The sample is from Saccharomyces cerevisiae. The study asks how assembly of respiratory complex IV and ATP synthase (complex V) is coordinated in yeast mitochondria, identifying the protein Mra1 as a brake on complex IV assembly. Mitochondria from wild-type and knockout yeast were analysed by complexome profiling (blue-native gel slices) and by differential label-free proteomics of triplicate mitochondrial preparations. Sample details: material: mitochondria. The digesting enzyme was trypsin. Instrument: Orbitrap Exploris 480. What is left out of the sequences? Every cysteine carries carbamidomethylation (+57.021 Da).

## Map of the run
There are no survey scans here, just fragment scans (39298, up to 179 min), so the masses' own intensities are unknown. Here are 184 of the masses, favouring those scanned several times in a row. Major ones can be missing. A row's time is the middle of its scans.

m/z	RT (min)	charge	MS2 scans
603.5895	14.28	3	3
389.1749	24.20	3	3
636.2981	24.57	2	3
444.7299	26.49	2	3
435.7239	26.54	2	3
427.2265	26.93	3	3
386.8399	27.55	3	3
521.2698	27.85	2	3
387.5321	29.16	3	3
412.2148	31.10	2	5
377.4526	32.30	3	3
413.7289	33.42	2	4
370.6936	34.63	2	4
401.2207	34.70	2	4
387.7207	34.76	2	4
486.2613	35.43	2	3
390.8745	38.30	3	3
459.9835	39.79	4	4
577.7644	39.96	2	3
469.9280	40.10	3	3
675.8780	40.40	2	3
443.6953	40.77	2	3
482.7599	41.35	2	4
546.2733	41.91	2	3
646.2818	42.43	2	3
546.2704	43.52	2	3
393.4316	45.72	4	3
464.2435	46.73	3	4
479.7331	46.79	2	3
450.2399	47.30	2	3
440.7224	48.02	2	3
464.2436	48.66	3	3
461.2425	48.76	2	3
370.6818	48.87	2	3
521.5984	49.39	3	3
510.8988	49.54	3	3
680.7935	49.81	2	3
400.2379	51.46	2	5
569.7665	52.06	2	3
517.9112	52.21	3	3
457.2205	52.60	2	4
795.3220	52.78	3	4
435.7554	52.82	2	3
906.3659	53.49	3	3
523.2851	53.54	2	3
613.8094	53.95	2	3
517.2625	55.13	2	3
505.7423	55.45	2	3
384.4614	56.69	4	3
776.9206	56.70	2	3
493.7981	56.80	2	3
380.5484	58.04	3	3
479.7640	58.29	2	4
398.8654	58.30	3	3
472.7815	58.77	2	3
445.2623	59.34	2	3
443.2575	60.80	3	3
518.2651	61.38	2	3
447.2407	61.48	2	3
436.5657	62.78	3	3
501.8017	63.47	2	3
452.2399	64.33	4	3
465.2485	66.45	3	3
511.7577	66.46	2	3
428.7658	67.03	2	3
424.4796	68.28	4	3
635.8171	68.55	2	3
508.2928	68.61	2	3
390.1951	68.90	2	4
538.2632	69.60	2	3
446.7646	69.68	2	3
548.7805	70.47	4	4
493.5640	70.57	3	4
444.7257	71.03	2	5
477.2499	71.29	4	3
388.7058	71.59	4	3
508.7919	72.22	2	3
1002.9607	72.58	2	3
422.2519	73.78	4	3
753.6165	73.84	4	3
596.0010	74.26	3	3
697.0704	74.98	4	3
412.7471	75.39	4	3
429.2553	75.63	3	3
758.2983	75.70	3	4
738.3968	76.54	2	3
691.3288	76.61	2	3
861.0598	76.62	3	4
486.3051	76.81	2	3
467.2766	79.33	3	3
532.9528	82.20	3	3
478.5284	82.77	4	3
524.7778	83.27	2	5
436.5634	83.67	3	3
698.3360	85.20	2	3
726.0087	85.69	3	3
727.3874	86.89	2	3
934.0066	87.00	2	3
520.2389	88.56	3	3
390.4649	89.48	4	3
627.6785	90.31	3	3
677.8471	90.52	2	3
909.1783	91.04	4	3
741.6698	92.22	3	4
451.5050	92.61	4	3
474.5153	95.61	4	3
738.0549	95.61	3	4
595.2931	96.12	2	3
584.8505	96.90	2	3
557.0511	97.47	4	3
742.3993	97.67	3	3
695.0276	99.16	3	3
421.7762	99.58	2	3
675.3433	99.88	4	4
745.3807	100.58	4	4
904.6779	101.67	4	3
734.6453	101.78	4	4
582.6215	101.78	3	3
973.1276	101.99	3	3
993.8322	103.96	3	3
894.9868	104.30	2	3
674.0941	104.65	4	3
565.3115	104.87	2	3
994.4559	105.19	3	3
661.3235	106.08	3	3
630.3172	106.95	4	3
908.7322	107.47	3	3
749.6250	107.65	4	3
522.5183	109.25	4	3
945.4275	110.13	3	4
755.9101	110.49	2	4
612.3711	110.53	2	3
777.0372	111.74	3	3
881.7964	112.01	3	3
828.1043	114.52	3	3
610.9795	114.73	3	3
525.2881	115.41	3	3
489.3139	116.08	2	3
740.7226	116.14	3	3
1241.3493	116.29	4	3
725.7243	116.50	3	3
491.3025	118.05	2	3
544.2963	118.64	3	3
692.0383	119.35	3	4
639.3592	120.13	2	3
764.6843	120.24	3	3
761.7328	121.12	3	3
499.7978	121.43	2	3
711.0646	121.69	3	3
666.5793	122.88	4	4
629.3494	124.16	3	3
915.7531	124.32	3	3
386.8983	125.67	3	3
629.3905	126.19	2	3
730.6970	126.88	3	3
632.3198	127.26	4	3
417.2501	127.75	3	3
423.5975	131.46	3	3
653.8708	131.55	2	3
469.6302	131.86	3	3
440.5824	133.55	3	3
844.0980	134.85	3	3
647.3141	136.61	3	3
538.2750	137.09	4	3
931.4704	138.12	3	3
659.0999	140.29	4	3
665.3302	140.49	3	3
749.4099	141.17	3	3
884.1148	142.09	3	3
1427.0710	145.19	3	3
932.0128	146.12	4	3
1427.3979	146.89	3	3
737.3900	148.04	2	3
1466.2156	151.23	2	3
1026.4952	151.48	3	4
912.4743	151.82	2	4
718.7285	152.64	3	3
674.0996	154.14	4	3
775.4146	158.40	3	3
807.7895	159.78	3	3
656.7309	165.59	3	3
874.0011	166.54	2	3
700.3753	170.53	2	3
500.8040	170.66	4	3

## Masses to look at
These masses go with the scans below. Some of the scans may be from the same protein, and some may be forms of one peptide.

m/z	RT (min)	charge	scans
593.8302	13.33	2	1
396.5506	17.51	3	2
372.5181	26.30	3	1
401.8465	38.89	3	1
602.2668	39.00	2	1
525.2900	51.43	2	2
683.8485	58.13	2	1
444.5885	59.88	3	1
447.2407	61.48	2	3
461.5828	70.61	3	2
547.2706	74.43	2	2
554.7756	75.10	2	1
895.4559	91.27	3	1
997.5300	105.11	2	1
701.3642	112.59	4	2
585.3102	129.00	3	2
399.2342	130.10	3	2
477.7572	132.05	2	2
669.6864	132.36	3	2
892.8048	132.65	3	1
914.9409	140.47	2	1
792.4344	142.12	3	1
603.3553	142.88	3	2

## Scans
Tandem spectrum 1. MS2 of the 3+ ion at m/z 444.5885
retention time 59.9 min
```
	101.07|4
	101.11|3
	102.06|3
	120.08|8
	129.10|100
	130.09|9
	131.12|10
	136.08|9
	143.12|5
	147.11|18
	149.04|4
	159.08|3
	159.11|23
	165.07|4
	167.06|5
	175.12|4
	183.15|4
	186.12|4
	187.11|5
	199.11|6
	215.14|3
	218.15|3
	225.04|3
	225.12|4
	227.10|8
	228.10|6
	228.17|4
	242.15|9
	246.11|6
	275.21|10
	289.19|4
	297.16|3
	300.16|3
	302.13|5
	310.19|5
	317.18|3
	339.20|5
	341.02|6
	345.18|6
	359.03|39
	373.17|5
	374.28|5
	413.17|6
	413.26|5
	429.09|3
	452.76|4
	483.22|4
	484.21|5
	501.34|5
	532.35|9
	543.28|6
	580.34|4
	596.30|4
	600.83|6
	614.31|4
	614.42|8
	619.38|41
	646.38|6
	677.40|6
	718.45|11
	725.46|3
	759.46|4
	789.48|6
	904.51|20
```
Fragment ions: {"y(1) +K": 147.11, "y(2) +K": 275.21, "y(3) +V": 374.28, "y(5) +SA": 532.35, "y(6) +S": 619.38, "y(6)^2": 310.19, "y(7) +V": 718.45, "y(8) +A": 789.48, "y(9) +D": 904.51, "y(9)^2": 452.76, "b(2) +IQ": 242.15, "b(5) +SVD": 543.28, "b(6) +A": 614.31, "y(1)-18": 129.10, "y(1)-17": 130.09, "y(12)-18^2": 600.83, "b(2)-17": 225.12, "b(6)-18": 596.30, "int. SSA-18": 228.10, "int. SSA": 246.11, "int. SVD": 302.13, "int. AVSS": 345.18, "int. SVDA": 373.17, "immonium Q": 101.07, "immonium K": 101.11}
Suggested sequence: IQSVDAVSSAVKK - 99%
From: Mitochondrial 2-oxodicarboxylate carrier 2 (ODC2, Q99297)

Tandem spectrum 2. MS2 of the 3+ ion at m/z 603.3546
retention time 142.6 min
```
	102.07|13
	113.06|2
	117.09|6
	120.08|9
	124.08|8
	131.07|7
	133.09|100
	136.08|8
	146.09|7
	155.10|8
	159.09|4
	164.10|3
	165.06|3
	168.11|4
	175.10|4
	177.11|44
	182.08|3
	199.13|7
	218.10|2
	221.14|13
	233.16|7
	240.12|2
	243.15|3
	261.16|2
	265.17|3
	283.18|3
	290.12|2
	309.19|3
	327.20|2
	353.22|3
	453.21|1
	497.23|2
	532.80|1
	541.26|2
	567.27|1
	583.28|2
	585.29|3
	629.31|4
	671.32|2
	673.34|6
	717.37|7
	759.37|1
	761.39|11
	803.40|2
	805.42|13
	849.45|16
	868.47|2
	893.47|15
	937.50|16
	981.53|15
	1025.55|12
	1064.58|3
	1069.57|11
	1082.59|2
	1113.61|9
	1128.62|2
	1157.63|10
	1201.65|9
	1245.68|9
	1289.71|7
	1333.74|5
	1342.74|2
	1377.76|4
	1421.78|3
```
Fragment ions: -
Suggested sequence: no peptide assigned

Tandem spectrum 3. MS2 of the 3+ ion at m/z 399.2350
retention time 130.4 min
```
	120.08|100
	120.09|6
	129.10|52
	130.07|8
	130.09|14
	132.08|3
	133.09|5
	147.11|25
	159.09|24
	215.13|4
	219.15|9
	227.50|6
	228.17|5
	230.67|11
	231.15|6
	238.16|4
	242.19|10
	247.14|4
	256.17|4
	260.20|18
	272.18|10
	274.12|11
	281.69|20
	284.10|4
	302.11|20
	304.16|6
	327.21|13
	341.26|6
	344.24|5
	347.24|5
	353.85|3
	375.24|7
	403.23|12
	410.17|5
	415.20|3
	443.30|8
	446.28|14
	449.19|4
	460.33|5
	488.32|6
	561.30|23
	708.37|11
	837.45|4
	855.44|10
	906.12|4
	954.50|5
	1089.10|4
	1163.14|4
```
Fragment ions: {"y(1) +K": 147.11, "y(2) +I": 260.20, "y(3) +W": 446.28, "y(4) +D": 561.30, "y(5) +F": 708.37, "y(6) +F": 855.44, "y(7) +V": 954.50, "b(2) +LK": 242.19, "b(3) +V": 341.26, "b(4) +F": 488.32, "y(1)-18": 129.10, "y(1)-17": 130.09, "y(3)-17^2": 215.13, "a(4)": 460.33, "int. VF-28": 219.15, "int. KV": 228.17, "int. VF": 247.14, "int. DW-28": 274.12, "int. DW": 302.11, "int. KVF": 375.24, "int. FFD": 410.17, "int. DWI": 415.20, "int. FDW": 449.19, "immonium F": 120.08, "immonium W": 159.09}
Suggested sequence: LKVFFDWIK - 99%
From: Rotenone-insensitive NADH-ubiquinone oxidoreductase, mitochondrial (NDI1, P32340)

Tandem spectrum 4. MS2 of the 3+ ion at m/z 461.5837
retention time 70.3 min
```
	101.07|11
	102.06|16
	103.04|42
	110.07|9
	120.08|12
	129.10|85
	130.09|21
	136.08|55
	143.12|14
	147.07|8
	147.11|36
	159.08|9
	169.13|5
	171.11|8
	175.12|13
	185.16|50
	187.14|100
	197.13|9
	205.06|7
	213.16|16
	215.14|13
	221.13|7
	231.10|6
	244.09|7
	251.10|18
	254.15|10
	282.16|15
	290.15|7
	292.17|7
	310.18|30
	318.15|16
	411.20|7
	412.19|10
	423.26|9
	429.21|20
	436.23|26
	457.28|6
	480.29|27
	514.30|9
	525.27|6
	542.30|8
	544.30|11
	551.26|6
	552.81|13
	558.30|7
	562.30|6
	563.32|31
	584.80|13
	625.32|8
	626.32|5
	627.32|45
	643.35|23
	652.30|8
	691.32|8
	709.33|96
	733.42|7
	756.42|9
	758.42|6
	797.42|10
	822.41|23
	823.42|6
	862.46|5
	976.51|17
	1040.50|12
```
Fragment ions: {"y(1) +K": 147.11, "y(2) +Y": 310.18, "y(3) +L": 423.26, "y(4) +G": 480.29, "y(5) +M(+15.99)": 627.32, "y(7) +GI": 797.42, "y(9) +NE": 1040.50, "y(10)^2 +K": 584.80, "b(2) +TI": 215.14, "b(4) +KN": 457.28, "b(6) +EG": 643.35, "b(7) +I": 756.42, "y(1)-18": 129.10, "y(1)-17": 130.09, "y(2)-18": 292.17, "y(5)-64": 563.32, "y(7)-64": 733.42, "y(9)-64": 976.51, "y(10)-64^2": 552.81, "b(2)-18": 197.13, "b(6)-18": 625.32, "b(6)-17": 626.32, "a(2)": 187.14, "int. GIM(+15.99)": 318.15, "int. KNEG": 429.21, "immonium E": 102.06, "immonium Y": 136.08}
Suggested sequence: TIKNEGIM(+15.99)GLYK - 99%
From: Mitochondrial 2-oxodicarboxylate carrier 2 (ODC2, Q99297)

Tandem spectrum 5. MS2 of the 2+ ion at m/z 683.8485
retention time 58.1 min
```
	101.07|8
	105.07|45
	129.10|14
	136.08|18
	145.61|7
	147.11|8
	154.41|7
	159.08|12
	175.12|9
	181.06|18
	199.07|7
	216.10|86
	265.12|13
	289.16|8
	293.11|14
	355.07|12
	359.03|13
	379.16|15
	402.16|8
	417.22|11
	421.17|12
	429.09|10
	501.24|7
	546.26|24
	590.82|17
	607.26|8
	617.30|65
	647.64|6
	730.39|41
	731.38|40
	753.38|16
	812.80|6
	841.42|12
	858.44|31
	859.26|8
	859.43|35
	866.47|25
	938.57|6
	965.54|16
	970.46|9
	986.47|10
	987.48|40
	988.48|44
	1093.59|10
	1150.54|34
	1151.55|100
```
Fragment ions: {"y(1) +K": 147.11, "y(6)": 753.38, "y(7) +I": 866.47, "y(8) +V": 965.54, "y(10) +GA": 1093.59, "y(11)^2 +S": 590.82, "b(5)": 402.16, "b(6) +V": 501.24, "b(10)": 986.47, "y(1)-18": 129.10, "y(5)-18": 607.26, "a(2)": 159.08, "immonium Y": 136.08}
Suggested sequence: DASGAVIKEDYAK - 99%
From: Carboxylic acid transporter protein homolog (JEN1, P36035)

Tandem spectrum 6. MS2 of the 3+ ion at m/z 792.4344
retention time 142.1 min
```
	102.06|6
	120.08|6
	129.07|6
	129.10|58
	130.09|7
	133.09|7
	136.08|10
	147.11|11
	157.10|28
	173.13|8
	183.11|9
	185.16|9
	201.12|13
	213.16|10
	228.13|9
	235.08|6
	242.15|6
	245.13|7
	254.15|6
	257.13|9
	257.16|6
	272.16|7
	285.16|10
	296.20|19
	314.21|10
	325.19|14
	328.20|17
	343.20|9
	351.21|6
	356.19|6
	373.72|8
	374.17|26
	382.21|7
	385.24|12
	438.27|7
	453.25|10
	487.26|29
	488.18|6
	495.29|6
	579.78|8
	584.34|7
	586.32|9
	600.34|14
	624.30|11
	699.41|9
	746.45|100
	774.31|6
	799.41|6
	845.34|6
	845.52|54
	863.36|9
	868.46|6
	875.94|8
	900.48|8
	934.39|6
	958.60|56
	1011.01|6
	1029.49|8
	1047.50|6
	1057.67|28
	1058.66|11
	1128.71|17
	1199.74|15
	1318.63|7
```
Fragment ions: {"y(1) +K": 147.11, "y(6)": 746.45, "y(6)^2": 373.72, "y(7) +V": 845.52, "y(8) +I": 958.60, "y(9) +V": 1057.67, "y(10) +A": 1128.71, "y(11) +A": 1199.74, "b(2) +IS": 201.12, "b(3) +I": 314.21, "b(4) +A": 385.24, "b(7) +AGA": 584.34, "b(12)": 1047.50, "b(15) +EAA": 1318.63, "y(1)-18": 129.10, "y(1)-17": 130.09, "b(2)-18": 183.11, "b(3)-18": 296.20, "b(5)-18": 438.27, "b(6)-18": 495.29, "b(12)-18": 1029.49, "a(2)": 173.13, "int. AG": 129.07, "int. VI-28": 185.16, "int. VI": 213.16, "int. AAV": 242.15, "int. PF": 245.13, "int. SIA-18": 254.15, "int. SIA": 272.16, "int. SIAA": 343.20, "int. PFE": 374.17, "int. PFEL": 487.26, "int. PFELI": 600.34, "immonium E": 102.06, "immonium F": 120.08}
Suggested sequence: ISIAAGASAGM(+15.99)TEAAVIVPFELIK - 99%
From: Mitochondrial 2-oxodicarboxylate carrier 2 (ODC2, Q99297)

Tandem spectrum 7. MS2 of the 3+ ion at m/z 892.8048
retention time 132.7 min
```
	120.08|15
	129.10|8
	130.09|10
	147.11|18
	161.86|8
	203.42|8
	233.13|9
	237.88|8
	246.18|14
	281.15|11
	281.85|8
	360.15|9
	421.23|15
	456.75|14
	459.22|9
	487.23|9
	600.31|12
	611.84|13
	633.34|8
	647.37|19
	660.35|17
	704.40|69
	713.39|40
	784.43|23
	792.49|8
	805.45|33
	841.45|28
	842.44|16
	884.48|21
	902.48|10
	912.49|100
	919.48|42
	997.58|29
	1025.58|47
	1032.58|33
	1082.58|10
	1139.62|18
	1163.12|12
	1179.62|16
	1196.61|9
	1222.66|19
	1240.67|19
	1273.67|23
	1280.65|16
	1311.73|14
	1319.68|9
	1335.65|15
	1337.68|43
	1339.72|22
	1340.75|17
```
Fragment ions: {"y(1) +K": 147.11, "y(2) +V": 246.18, "y(6)": 704.40, "y(7) +T": 805.45, "y(8) +N": 919.48, "y(9) +L": 1032.58, "y(10) +M(+15.99)": 1179.62, "y(11) +T": 1280.65, "y(12) +G": 1337.68, "b(4)": 487.23, "b(5) +L": 600.31, "b(6) +I": 713.39, "b(7) +A": 784.43, "b(8) +G": 841.45, "b(8)^2": 421.23, "b(9) +A": 912.49, "b(9)^2": 456.75, "b(10) +I": 1025.58, "b(11) +G": 1082.58, "b(12) +G": 1139.62, "b(13) +T": 1240.67, "b(14) +V": 1339.72, "y(1)-18": 129.10, "y(1)-17": 130.09, "y(8)-17": 902.48, "y(12)-18": 1319.68, "y(12)-18^2": 660.35, "b(13)-18": 1222.66, "b(13)-18^2": 611.84, "a(10)": 997.58, "int. PFD": 360.15, "int. PFDV": 459.22, "immonium F": 120.08}
Suggested sequence: TRNDLIAGAIGGTVGTM(+15.99)LNTPFDVVK - 99%
From: Mitochondrial 2-oxodicarboxylate carrier 2 (ODC2, Q99297)

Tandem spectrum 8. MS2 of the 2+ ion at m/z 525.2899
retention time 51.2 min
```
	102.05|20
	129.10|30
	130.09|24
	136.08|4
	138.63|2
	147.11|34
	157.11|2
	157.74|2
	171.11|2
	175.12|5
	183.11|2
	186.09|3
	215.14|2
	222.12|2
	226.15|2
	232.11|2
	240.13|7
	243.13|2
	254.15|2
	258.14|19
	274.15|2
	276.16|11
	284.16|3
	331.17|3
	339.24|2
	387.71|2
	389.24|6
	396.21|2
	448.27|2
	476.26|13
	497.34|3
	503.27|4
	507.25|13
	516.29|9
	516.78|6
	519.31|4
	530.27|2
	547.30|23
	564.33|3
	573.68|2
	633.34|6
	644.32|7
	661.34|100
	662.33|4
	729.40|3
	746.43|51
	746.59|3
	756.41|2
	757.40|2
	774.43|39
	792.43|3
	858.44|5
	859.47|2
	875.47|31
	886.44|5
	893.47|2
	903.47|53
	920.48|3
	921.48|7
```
Fragment ions: {"y(1) +K": 147.11, "y(2) +E": 276.16, "y(3) +L": 389.24, "y(4) +N": 503.27, "y(7) +FAA": 792.43, "y(8) +T": 893.47, "b(4)": 476.26, "b(5) +A": 547.30, "b(5)^2": 274.15, "b(6) +N": 661.34, "b(6)^2": 331.17, "b(7) +L": 774.43, "b(7)^2": 387.71, "b(8) +E": 903.47, "y(1)-18": 129.10, "y(1)-17": 130.09, "y(2)-18": 258.14, "b(5)-17": 530.27, "b(6)-17": 644.32, "b(7)-18": 756.41, "b(7)-17": 757.40, "b(8)-17": 886.44, "a(6)": 633.34, "a(7)": 746.43, "a(8)": 875.47, "parent-18^2": 516.29, "parent-17^2": 516.78, "int. AN": 186.09, "int. LE-28": 215.14, "int. LE": 243.13, "immonium E": 102.05}
Suggested sequence: RTFAANLEK - 99%
From: Rotenone-insensitive NADH-ubiquinone oxidoreductase, mitochondrial (NDI1, P32340)

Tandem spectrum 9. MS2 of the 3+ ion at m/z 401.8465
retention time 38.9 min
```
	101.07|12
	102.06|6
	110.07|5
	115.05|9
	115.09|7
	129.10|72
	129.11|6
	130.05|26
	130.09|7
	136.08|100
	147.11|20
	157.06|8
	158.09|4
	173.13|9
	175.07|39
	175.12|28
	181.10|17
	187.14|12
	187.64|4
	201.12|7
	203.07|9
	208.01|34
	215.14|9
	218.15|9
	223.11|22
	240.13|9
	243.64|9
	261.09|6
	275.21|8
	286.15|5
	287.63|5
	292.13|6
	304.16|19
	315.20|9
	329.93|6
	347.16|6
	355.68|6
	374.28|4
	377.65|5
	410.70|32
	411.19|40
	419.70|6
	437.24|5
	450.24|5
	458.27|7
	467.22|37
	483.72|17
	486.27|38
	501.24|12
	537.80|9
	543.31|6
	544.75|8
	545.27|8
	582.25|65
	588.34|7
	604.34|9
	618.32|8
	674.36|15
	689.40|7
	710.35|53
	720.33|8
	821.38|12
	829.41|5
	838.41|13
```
Fragment ions: {"y(1) +R": 175.12, "y(2) +E": 304.16, "y(3) +Y": 467.22, "y(4) +D": 582.25, "y(5) +K": 710.35, "y(5)^2": 355.68, "y(6) +Q": 838.41, "y(6)^2": 419.70, "y(7)^2 +Y": 501.24, "y(8)^2 +S": 544.75, "b(2) +DS": 203.07, "y(1)-17": 158.09, "y(2)-18": 286.15, "y(5)-17^2": 347.16, "y(6)-17": 821.38, "y(6)-18^2": 410.70, "y(6)-17^2": 411.19, "a(2)": 175.07, "int. YQ": 292.13, "immonium Q": 101.07, "immonium E": 102.06, "immonium R": 129.11, "immonium Y": 136.08}
Suggested sequence: DSYQKDYER - 99%
From: Mitochondrial import inner membrane translocase subunit TIM18 (TIM18, Q08749)

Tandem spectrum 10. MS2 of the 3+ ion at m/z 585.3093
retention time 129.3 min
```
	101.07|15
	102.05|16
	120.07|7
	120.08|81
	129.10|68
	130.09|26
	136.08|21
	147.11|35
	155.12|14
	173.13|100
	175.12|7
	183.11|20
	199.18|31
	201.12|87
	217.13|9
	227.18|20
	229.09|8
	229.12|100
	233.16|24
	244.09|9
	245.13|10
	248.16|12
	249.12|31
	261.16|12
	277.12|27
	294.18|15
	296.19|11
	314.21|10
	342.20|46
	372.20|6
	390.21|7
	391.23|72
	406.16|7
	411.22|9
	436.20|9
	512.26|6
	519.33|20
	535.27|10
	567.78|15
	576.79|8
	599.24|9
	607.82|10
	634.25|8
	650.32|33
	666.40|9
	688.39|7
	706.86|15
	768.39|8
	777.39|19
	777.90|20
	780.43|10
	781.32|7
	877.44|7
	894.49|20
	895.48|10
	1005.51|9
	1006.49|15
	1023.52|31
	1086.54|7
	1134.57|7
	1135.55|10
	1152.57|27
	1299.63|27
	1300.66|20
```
Fragment ions: {"y(1) +K": 147.11, "y(2) +F": 294.18, "y(3) +P": 391.23, "y(4) +K": 519.33, "y(5) +F": 666.40, "y(6) +N": 780.43, "y(7) +N": 894.49, "y(8) +E": 1023.52, "y(8)^2": 512.26, "y(9) +E": 1152.57, "y(9)^2": 576.79, "y(10) +F": 1299.63, "y(10)^2": 650.32, "y(11)^2 +L": 706.86, "b(2) +ID": 229.12, "b(3) +L": 342.20, "y(1)-18": 129.10, "y(1)-17": 130.09, "y(8)-18": 1005.51, "y(8)-17": 1006.49, "y(9)-18": 1134.57, "y(9)-17": 1135.55, "y(9)-18^2": 567.78, "a(2)": 201.12, "a(3)": 314.21, "int. LL-28": 199.18, "int. PF-28": 217.13, "int. LL": 227.18, "int. NN": 229.09, "int. LF-28": 233.16, "int. EN": 244.09, "int. PF": 245.13, "int. FE-28": 249.12, "int. LF": 261.16, "int. FE": 277.12, "int. FEE": 406.16, "immonium E": 102.05, "immonium F": 120.08}
Suggested sequence: IDLLFEENNFKPFK - 99%
From: Rotenone-insensitive NADH-ubiquinone oxidoreductase, mitochondrial (NDI1, P32340)

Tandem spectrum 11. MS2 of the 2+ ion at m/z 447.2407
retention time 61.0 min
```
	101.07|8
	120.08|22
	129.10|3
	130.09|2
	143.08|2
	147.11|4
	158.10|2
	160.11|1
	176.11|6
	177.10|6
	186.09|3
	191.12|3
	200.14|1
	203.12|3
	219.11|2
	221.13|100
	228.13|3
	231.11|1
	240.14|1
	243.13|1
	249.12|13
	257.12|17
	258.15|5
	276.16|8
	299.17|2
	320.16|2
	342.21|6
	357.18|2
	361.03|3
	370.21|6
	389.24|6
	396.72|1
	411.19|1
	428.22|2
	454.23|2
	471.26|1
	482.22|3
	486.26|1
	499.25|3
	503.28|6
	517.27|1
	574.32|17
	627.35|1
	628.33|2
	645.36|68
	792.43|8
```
Compared with scan 8, this peptide measures about 156.10 Da lighter. The peaks in common include scan 8's y(1), y(2), y(3), y(4) and y(7). Moved by the same mass: that scan's b(4) to 320.16 (b(3) here).
Fragment ions: {"y(1) +K": 147.11, "y(2) +E": 276.16, "y(3) +L": 389.24, "y(4) +N": 503.28, "y(5) +A": 574.32, "y(6) +A": 645.36, "y(7) +F": 792.43, "y(7)^2": 396.72, "b(2) +TF": 249.12, "b(3) +A": 320.16, "y(1)-18": 129.10, "y(1)-17": 130.09, "y(2)-18": 258.15, "y(4)-17": 486.26, "y(6)-18": 627.35, "y(6)-17": 628.33, "b(2)-18": 231.11, "a(2)": 221.13, "int. AA": 143.08, "int. AN": 186.09, "int. FA-28": 191.12, "int. NL-28": 200.14, "int. FA": 219.11, "int. NL": 228.13, "int. LE": 243.13, "int. AAN": 257.12, "int. ANL": 299.17, "int. NLE": 357.18, "int. AANL": 370.21, "int. ANLE": 428.22, "immonium F": 120.08}
Suggested sequence: TFAANLEK - 99%
From: Rotenone-insensitive NADH-ubiquinone oxidoreductase, mitochondrial (NDI1, P32340)

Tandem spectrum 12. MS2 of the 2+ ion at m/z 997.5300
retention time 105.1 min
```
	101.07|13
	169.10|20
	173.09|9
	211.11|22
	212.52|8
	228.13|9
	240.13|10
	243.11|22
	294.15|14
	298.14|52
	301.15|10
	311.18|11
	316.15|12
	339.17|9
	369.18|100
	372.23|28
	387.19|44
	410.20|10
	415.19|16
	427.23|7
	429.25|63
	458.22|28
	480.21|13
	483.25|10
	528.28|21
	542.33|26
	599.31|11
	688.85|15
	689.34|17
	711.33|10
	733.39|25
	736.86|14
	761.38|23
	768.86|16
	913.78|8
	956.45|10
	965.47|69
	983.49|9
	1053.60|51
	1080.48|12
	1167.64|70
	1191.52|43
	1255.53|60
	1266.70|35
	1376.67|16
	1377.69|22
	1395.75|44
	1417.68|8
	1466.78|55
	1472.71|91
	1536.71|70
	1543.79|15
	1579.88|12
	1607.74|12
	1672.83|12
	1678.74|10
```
Fragment ions: -
Suggested sequence: unidentified

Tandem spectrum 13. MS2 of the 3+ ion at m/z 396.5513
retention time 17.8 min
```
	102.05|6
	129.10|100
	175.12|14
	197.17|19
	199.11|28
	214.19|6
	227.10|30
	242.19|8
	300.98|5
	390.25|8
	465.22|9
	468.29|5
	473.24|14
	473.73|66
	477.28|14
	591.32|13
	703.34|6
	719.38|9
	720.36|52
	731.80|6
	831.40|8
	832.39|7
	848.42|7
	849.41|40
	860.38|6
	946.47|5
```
Fragment ions: {"y(1) +R": 175.12, "y(3) +SK": 390.25, "y(4) +S": 477.28, "y(5) +N": 591.32, "y(6) +Q(+0.98)": 720.36, "y(7) +E": 849.41, "y(8) +P": 946.47, "y(8)^2": 473.73, "b(2) +KI": 242.19, "b(4) +PE": 468.29, "y(6)-17": 703.34, "y(7)-18": 831.40, "y(7)-17": 832.39, "y(8)-17^2": 465.22, "a(2)": 214.19, "int. PE-28": 199.11, "int. PE": 227.10, "immonium E": 102.05}
Suggested sequence: KIPEQ(+0.98)NSSKR - 95%
From: Rotenone-insensitive NADH-ubiquinone oxidoreductase, mitochondrial (NDI1, P32340)

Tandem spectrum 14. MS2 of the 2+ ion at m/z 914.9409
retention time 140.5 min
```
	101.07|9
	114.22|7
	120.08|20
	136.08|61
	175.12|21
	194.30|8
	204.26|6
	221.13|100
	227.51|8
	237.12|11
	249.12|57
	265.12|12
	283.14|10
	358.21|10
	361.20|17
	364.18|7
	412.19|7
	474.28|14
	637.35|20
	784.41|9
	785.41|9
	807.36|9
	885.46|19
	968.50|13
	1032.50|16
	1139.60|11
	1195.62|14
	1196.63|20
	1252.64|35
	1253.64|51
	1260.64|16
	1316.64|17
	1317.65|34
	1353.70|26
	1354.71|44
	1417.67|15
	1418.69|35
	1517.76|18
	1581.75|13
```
Fragment ions: {"y(1) +R": 175.12, "y(2) +W": 361.20, "y(3) +L": 474.28, "y(4) +Y": 637.35, "y(5) +F": 784.41, "y(6) +T": 885.46, "y(7) +M(+15.99)": 1032.50, "y(11)": 1316.64, "y(12) +T": 1417.67, "b(2) +TF": 249.12, "b(3) +Y": 412.19, "y(7)-64": 968.50, "y(10)-64": 1195.62, "y(11)-64": 1252.64, "y(12)-64": 1353.70, "a(2)": 221.13, "int. YT-28": 237.12, "int. YT": 265.12, "immonium F": 120.08, "immonium Y": 136.08, "y(10)-64 iso1": 1196.63, "y(11)-64 iso1": 1253.64}
Suggested sequence: TFYTGGGLM(+15.99)TFYLWR - 99%
From: Rotenone-insensitive NADH-ubiquinone oxidoreductase, mitochondrial (NDI1, P32340)

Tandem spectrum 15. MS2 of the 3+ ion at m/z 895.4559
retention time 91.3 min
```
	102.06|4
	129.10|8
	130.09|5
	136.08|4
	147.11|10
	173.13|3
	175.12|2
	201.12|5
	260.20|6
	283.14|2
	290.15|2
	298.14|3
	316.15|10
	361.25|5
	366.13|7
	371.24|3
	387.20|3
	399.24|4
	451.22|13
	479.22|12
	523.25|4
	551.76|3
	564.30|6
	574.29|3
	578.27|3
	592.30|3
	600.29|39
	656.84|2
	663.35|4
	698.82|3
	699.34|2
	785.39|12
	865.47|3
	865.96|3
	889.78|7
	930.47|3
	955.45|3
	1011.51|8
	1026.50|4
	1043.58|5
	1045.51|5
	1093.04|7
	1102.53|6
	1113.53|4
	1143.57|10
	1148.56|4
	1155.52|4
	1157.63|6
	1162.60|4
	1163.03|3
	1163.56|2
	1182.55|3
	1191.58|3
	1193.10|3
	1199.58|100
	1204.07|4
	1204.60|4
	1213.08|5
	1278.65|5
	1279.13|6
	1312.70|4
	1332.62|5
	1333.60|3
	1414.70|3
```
Fragment ions: {"y(1) +K": 147.11, "y(2) +I": 260.20, "y(3) +T": 361.25, "y(9)": 1043.58, "y(10) +N": 1157.63, "y(16)^2": 865.47, "y(18)^2 +YE": 1011.51, "y(19)^2 +Y": 1093.04, "y(20)^2 +T": 1143.57, "y(21)^2 +V": 1193.10, "y(23)^2 +GN": 1278.65, "b(4)": 399.24, "b(6) +TY": 663.35, "b(8) +YE": 955.45, "b(9) +A": 1026.50, "b(10) +E": 1155.52, "b(10)^2": 578.27, "b(22)^2": 1213.08, "y(1)-18": 129.10, "y(1)-17": 130.09, "b(3)-17": 283.14, "b(13)-18^2": 698.82, "b(22)-18^2": 1204.07, "a(4)": 371.24, "parent-17^3": 889.78, "immonium E": 102.06, "immonium Y": 136.08}
Suggested sequence: KGNVTYYEAEATSINPDRNTVTIK - 99%
From: Rotenone-insensitive NADH-ubiquinone oxidoreductase, mitochondrial (NDI1, P32340)

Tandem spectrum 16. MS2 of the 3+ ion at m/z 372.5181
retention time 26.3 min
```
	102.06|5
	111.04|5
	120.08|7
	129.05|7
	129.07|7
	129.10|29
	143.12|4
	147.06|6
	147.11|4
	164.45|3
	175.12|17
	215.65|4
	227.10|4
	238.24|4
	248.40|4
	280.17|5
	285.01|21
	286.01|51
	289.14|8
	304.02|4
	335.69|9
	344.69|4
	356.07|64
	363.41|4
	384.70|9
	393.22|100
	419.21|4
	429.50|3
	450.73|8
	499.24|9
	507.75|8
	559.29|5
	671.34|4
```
Fragment ions: {"y(1) +R": 175.12, "y(3)^2 +VR": 215.65, "y(4)^2 +E": 280.17, "y(5)^2 +E": 344.69, "y(6)^2 +P": 393.22, "y(7)^2 +D": 450.73, "y(8)^2 +N": 507.75, "y(5)-18^2": 335.69, "y(6)-17^2": 384.70, "y(8)-17^2": 499.24, "int. PE": 227.10, "immonium E": 102.06}
Suggested sequence: TNDPEEVRR - 99%
From: Required for respiratory growth protein 1, mitochondrial (RRG1, Q12167)

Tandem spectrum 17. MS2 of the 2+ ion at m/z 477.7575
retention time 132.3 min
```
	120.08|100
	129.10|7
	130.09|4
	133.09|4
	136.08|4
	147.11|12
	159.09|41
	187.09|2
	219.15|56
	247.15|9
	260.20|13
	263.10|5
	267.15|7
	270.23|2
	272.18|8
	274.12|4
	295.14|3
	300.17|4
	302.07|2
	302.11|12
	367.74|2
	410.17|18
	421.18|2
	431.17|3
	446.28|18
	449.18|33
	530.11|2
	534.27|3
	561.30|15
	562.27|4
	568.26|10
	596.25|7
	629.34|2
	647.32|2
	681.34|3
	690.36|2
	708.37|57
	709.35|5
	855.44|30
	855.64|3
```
Relative to scan 3, this peptide measures about 241.18 Da lighter. Recurring here: scan 3's y(1), y(2), y(3), y(4), y(5) and y(6). Shifted by that mass: that scan's b(4) to 247.15 (b(2) here).
Fragment ions: {"y(1) +K": 147.11, "y(2) +I": 260.20, "y(3) +W": 446.28, "y(4) +D": 561.30, "y(5) +F": 708.37, "y(6) +F": 855.44, "b(2) +VF": 247.15, "y(1)-18": 129.10, "y(1)-17": 130.09, "y(5)-18": 690.36, "a(2)": 219.15, "int. FD": 263.10, "int. FF-28": 267.15, "int. WI-28": 272.18, "int. DW-28": 274.12, "int. FF": 295.14, "int. WI": 300.17, "int. DW": 302.11, "int. FFD": 410.17, "int. FDW": 449.18, "int. FDWI": 562.27, "int. FFDW": 596.25, "immonium F": 120.08, "immonium W": 159.09}
Suggested sequence: VFFDWIK - 99%
From: Rotenone-insensitive NADH-ubiquinone oxidoreductase, mitochondrial (NDI1, P32340)

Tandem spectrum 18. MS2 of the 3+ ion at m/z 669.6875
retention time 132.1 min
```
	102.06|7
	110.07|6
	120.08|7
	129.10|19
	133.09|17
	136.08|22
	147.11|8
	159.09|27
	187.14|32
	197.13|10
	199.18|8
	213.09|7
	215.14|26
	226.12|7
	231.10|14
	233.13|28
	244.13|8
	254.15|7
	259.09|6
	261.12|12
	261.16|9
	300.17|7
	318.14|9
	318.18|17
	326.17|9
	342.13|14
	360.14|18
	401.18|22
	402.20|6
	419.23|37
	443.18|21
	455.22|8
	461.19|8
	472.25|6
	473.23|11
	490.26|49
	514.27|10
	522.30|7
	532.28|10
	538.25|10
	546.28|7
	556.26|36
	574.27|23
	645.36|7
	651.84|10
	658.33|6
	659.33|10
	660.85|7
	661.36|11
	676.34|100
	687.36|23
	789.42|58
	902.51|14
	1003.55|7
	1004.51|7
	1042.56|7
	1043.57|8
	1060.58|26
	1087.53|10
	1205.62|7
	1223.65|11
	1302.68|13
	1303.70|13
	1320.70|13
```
Fragment ions: {"y(1) +K": 147.11, "y(2) +N": 261.16, "y(3) +G": 318.18, "y(4) +T": 419.23, "y(5) +A": 490.26, "y(6) +W": 676.34, "y(7) +I": 789.42, "y(8) +L": 902.51, "y(9) +T": 1003.55, "y(10) +G": 1060.58, "y(11) +Y": 1223.65, "y(12) +P": 1320.70, "y(12)^2": 660.85, "b(2) +IT": 215.14, "b(4) +EE": 473.23, "b(5) +T": 574.27, "b(6) +I": 687.36, "b(9) +PYG": 1004.51, "y(1)-18": 129.10, "y(2)-17": 244.13, "y(3)-18": 300.17, "y(4)-17": 402.20, "y(5)-18": 472.25, "y(6)-18": 658.33, "y(10)-18": 1042.56, "y(10)-17": 1043.57, "y(11)-18": 1205.62, "y(12)-18": 1302.68, "y(12)-18^2": 651.84, "b(2)-18": 197.13, "b(3)-18": 326.17, "b(4)-18": 455.22, "b(5)-18": 556.26, "b(10)-18": 1087.53, "a(2)": 187.14, "a(5)": 546.28, "int. TE-18": 213.09, "int. TE": 231.10, "int. PY-28": 233.13, "int. EE": 259.09, "int. PY": 261.12, "int. TEE-18": 342.13, "int. TEE": 360.14, "int. TEET": 461.19, "int. PYGTL": 532.28, "int. PYGTLI": 645.36, "immonium E": 102.06, "immonium Y": 136.08, "immonium W": 159.09}
Suggested sequence: ITEETIPYGTLIWATGNK - 99%
From: Rotenone-insensitive NADH-ubiquinone oxidoreductase, mitochondrial (NDI1, P32340)

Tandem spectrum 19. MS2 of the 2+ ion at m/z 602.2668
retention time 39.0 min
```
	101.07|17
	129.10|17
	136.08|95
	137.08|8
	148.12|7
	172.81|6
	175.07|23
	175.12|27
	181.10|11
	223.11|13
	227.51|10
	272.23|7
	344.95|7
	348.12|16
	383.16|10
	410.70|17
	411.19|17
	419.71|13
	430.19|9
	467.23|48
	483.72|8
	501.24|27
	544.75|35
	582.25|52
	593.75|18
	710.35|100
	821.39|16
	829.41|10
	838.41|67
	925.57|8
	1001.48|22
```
The same neutral mass as scan 9, in a different charge state and at about the same time. Recurring here: scan 9's y(1), y(3), y(4), y(5), y(6), y(6)^2, y(7)^2 and y(8)^2.
Fragment ions: {"y(1) +R": 175.12, "y(3) +YE": 467.23, "y(4) +D": 582.25, "y(5) +K": 710.35, "y(6) +Q": 838.41, "y(6)^2": 419.71, "y(7) +Y": 1001.48, "y(7)^2": 501.24, "y(8)^2 +S": 544.75, "y(6)-17": 821.39, "y(6)-18^2": 410.70, "y(6)-17^2": 411.19, "b(3)-18": 348.12, "a(2)": 175.07, "parent-17^2": 593.75, "immonium Q": 101.07, "immonium Y": 136.08}
Suggested sequence: DSYQKDYER - 99%
From: Mitochondrial import inner membrane translocase subunit TIM18 (TIM18, Q08749)

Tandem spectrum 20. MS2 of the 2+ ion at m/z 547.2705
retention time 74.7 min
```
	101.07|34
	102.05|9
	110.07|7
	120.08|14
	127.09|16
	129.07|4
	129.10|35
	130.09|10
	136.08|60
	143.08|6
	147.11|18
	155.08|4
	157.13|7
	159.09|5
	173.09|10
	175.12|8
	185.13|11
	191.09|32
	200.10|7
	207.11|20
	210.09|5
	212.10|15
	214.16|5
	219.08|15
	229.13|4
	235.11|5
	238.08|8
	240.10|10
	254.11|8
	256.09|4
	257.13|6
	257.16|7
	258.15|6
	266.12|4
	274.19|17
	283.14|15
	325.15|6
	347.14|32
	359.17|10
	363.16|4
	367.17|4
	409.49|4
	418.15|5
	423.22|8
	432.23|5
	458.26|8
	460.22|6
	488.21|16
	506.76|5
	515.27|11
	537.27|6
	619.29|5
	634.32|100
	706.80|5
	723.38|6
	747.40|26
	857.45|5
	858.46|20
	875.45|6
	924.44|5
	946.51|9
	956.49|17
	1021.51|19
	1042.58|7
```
Fragment ions: {"y(1) +K": 147.11, "y(3) +FQ(+0.98)": 423.22, "y(4) +N": 537.27, "y(5) +P": 634.32, "y(6) +I": 747.40, "b(2) +M(+15.99)A": 219.08, "b(3) +Q": 347.14, "b(4) +I": 460.22, "y(1)-18": 129.10, "y(1)-17": 130.09, "y(2)-18": 258.15, "b(2)-64": 155.08, "b(3)-64": 283.14, "a(2)": 191.09, "a(4)": 432.23, "parent-64^2": 515.27, "int. PNF": 359.17, "int. PNFQ(+0.98)": 488.21, "immonium Q": 101.07, "immonium F": 120.08}
Suggested sequence: M(+15.99)AQIPNFQ(+0.98)K - 60%; else M(+15.99)AQIPN(+0.98)FQK - 30%
The peaks do not settle the modification site.
From: Rotenone-insensitive NADH-ubiquinone oxidoreductase, mitochondrial (NDI1, P32340)

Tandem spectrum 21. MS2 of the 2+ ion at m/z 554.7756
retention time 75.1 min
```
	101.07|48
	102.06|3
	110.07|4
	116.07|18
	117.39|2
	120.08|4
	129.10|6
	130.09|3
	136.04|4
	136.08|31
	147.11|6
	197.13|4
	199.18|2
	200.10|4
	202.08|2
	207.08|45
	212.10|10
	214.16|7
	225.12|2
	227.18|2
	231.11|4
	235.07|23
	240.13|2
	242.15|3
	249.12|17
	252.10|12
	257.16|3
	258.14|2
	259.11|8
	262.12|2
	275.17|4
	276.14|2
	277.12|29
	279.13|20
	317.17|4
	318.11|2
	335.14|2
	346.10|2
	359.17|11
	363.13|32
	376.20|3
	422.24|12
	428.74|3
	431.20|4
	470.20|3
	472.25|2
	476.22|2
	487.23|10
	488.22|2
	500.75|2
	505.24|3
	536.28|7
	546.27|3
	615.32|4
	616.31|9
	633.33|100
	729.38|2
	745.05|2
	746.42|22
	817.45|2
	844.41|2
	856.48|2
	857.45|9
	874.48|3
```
Fragment ions: {"y(1) +K": 147.11, "y(2) +Q": 275.17, "y(3) +F": 422.24, "y(4) +N": 536.28, "y(5) +P": 633.33, "y(5)^2": 317.17, "y(6) +I": 746.42, "y(7) +Q": 874.48, "b(2) +M(+31.99)A": 235.07, "b(3) +Q": 363.13, "b(4) +I": 476.22, "y(1)-18": 129.10, "y(1)-17": 130.09, "y(2)-18": 257.16, "y(2)-17": 258.14, "y(5)-17": 616.31, "y(6)-17": 729.38, "y(7)-17": 857.45, "b(3)-17": 346.10, "a(1)": 136.04, "a(2)": 207.08, "a(3)": 335.14, "parent-17^2": 546.27, "int. AQ": 200.10, "int. PN": 212.10, "int. QI-28": 214.16, "int. QI": 242.15, "int. FQ": 276.14, "int. PNF": 359.17, "int. IPNF": 472.25, "int. PNFQ": 487.23, "immonium Q": 101.07, "immonium F": 120.08}
Suggested sequence: M(+31.99)AQIPNFQK - 85%
From: Rotenone-insensitive NADH-ubiquinone oxidoreductase, mitochondrial (NDI1, P32340)

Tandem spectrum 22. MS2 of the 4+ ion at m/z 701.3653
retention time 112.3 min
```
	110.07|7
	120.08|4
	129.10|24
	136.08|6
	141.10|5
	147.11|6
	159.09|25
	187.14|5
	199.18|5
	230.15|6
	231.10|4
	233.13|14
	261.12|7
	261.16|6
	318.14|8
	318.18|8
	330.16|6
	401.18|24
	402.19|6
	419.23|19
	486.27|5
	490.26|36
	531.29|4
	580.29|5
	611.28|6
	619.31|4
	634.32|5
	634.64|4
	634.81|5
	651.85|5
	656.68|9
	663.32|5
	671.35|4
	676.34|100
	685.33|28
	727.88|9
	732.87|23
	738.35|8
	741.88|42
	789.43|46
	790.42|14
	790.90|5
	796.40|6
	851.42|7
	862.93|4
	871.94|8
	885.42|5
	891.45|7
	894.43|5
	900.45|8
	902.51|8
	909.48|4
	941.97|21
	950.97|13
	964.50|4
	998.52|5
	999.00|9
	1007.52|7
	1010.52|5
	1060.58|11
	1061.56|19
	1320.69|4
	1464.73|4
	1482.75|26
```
Compared with scan 18, the neutral mass is about 795.39 Da heavier. Recurring here: scan 18's y(2), y(3), y(5), y(6), y(7), y(8), y(10) and y(12). Moved by the same mass: scan 18's b(2) to 1010.52 (b(9) here), b(6) to 1482.75 (b(13) here).
Fragment ions: {"y(1) +K": 147.11, "y(2) +N": 261.16, "y(3) +G": 318.18, "y(5) +AT": 490.26, "y(6) +W": 676.34, "y(7) +I": 789.43, "y(8) +L": 902.51, "y(10) +GT": 1060.58, "y(12) +PY": 1320.69, "b(2) +TK": 230.15, "b(5) +HED": 611.28, "b(7) +GK": 796.40, "b(8) +I": 909.48, "b(9) +T": 1010.52, "b(11)^2 +EE": 634.81, "b(12)^2 +T": 685.33, "b(13) +I": 1482.75, "b(13)^2": 741.88, "b(15)^2 +PY": 871.94, "b(16)^2 +G": 900.45, "b(17)^2 +T": 950.97, "b(17)^3": 634.32, "b(18)^2 +L": 1007.52, "y(1)-18": 129.10, "y(6)-17^2": 330.16, "y(12)-18^2": 651.85, "b(13)-18": 1464.73, "b(13)-18^2": 732.87, "b(15)-18^2": 862.93, "b(16)-18^2": 891.45, "b(17)-18^2": 941.97, "b(18)-17^2": 999.00, "int. TE": 231.10, "int. PY-28": 233.13, "int. PY": 261.12, "int. PYG": 318.14, "immonium H": 110.07, "immonium Y": 136.08, "immonium W": 159.09}
Suggested sequence: TKHEDGKITEETIPYGTLIWATGNK - 99%
From: Rotenone-insensitive NADH-ubiquinone oxidoreductase, mitochondrial (NDI1, P32340)

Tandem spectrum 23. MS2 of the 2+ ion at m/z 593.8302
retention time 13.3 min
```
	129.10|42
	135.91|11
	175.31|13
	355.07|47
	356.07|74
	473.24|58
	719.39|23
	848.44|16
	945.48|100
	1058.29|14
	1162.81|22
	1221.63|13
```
Against scan 13, the neutral mass is about 0.99 Da lighter. Shifted by that mass, divided by the ion's charge: that scan's y(6) to 719.39, y(8) to 945.48, y(8)^2 to 473.24.
Fragment ions: {"y(6)": 719.39, "y(8) +PE": 945.48, "y(8)^2": 473.24}
Suggested sequence: KIPEQNSSKR - 60%
From: Rotenone-insensitive NADH-ubiquinone oxidoreductase, mitochondrial (NDI1, P32340), if the peptide is right

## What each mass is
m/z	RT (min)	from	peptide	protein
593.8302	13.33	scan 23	KIPEQNSSKR (uncertain)	NDI1, if the peptide is right
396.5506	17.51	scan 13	KIPEQ(+0.98)NSSKR	NDI1
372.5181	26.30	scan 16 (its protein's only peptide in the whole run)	TNDPEEVRR	RRG1 (rests on one peptide)
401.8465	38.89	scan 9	DSYQKDYER	TIM18
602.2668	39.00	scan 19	DSYQKDYER	TIM18
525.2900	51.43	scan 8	RTFAANLEK	NDI1
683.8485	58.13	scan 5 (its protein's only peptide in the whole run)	DASGAVIKEDYAK	JEN1 (rests on one peptide)
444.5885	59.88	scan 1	IQSVDAVSSAVKK	ODC2
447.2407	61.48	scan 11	TFAANLEK	NDI1
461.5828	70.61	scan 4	TIKNEGIM(+15.99)GLYK	ODC2
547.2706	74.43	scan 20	M(+15.99)AQIPNFQ(+0.98)K (site uncertain)	NDI1
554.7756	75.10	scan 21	M(+31.99)AQIPNFQK	NDI1
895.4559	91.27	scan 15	KGNVTYYEAEATSINPDRNTVTIK	NDI1
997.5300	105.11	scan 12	unknown	-
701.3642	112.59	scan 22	TKHEDGKITEETIPYGTLIWATGNK	NDI1
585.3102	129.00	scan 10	IDLLFEENNFKPFK	NDI1
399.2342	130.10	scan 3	LKVFFDWIK	NDI1
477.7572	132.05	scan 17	VFFDWIK	NDI1
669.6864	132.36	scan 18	ITEETIPYGTLIWATGNK	NDI1
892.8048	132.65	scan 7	TRNDLIAGAIGGTVGTM(+15.99)LNTPFDVVK	ODC2
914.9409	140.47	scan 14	TFYTGGGLM(+15.99)TFYLWR	NDI1
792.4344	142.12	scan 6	ISIAAGASAGM(+15.99)TEAAVIVPFELIK	ODC2
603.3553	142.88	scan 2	unknown	-

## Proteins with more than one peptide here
- Scans 1, 4, 6 and 7: 4 peptides of Mitochondrial 2-oxodicarboxylate carrier 2 (ODC2, Q99297). These scans cover residues 120-143, 163-174, 211-236 and 239-251 of its 307 residues.
- Scans 3, 8, 10, 11, 13, 14, 15, 17, 18, 20, 21 and 22: 11 peptides of Rotenone-insensitive NADH-ubiquinone oxidoreductase, mitochondrial (NDI1, P32340). These scans cover residues 119-142, 206-214, 318-342, 353-362, 410-418, 427-440, 465-479 and 493-501 of its 513 residues. Scan 23 may belong here too.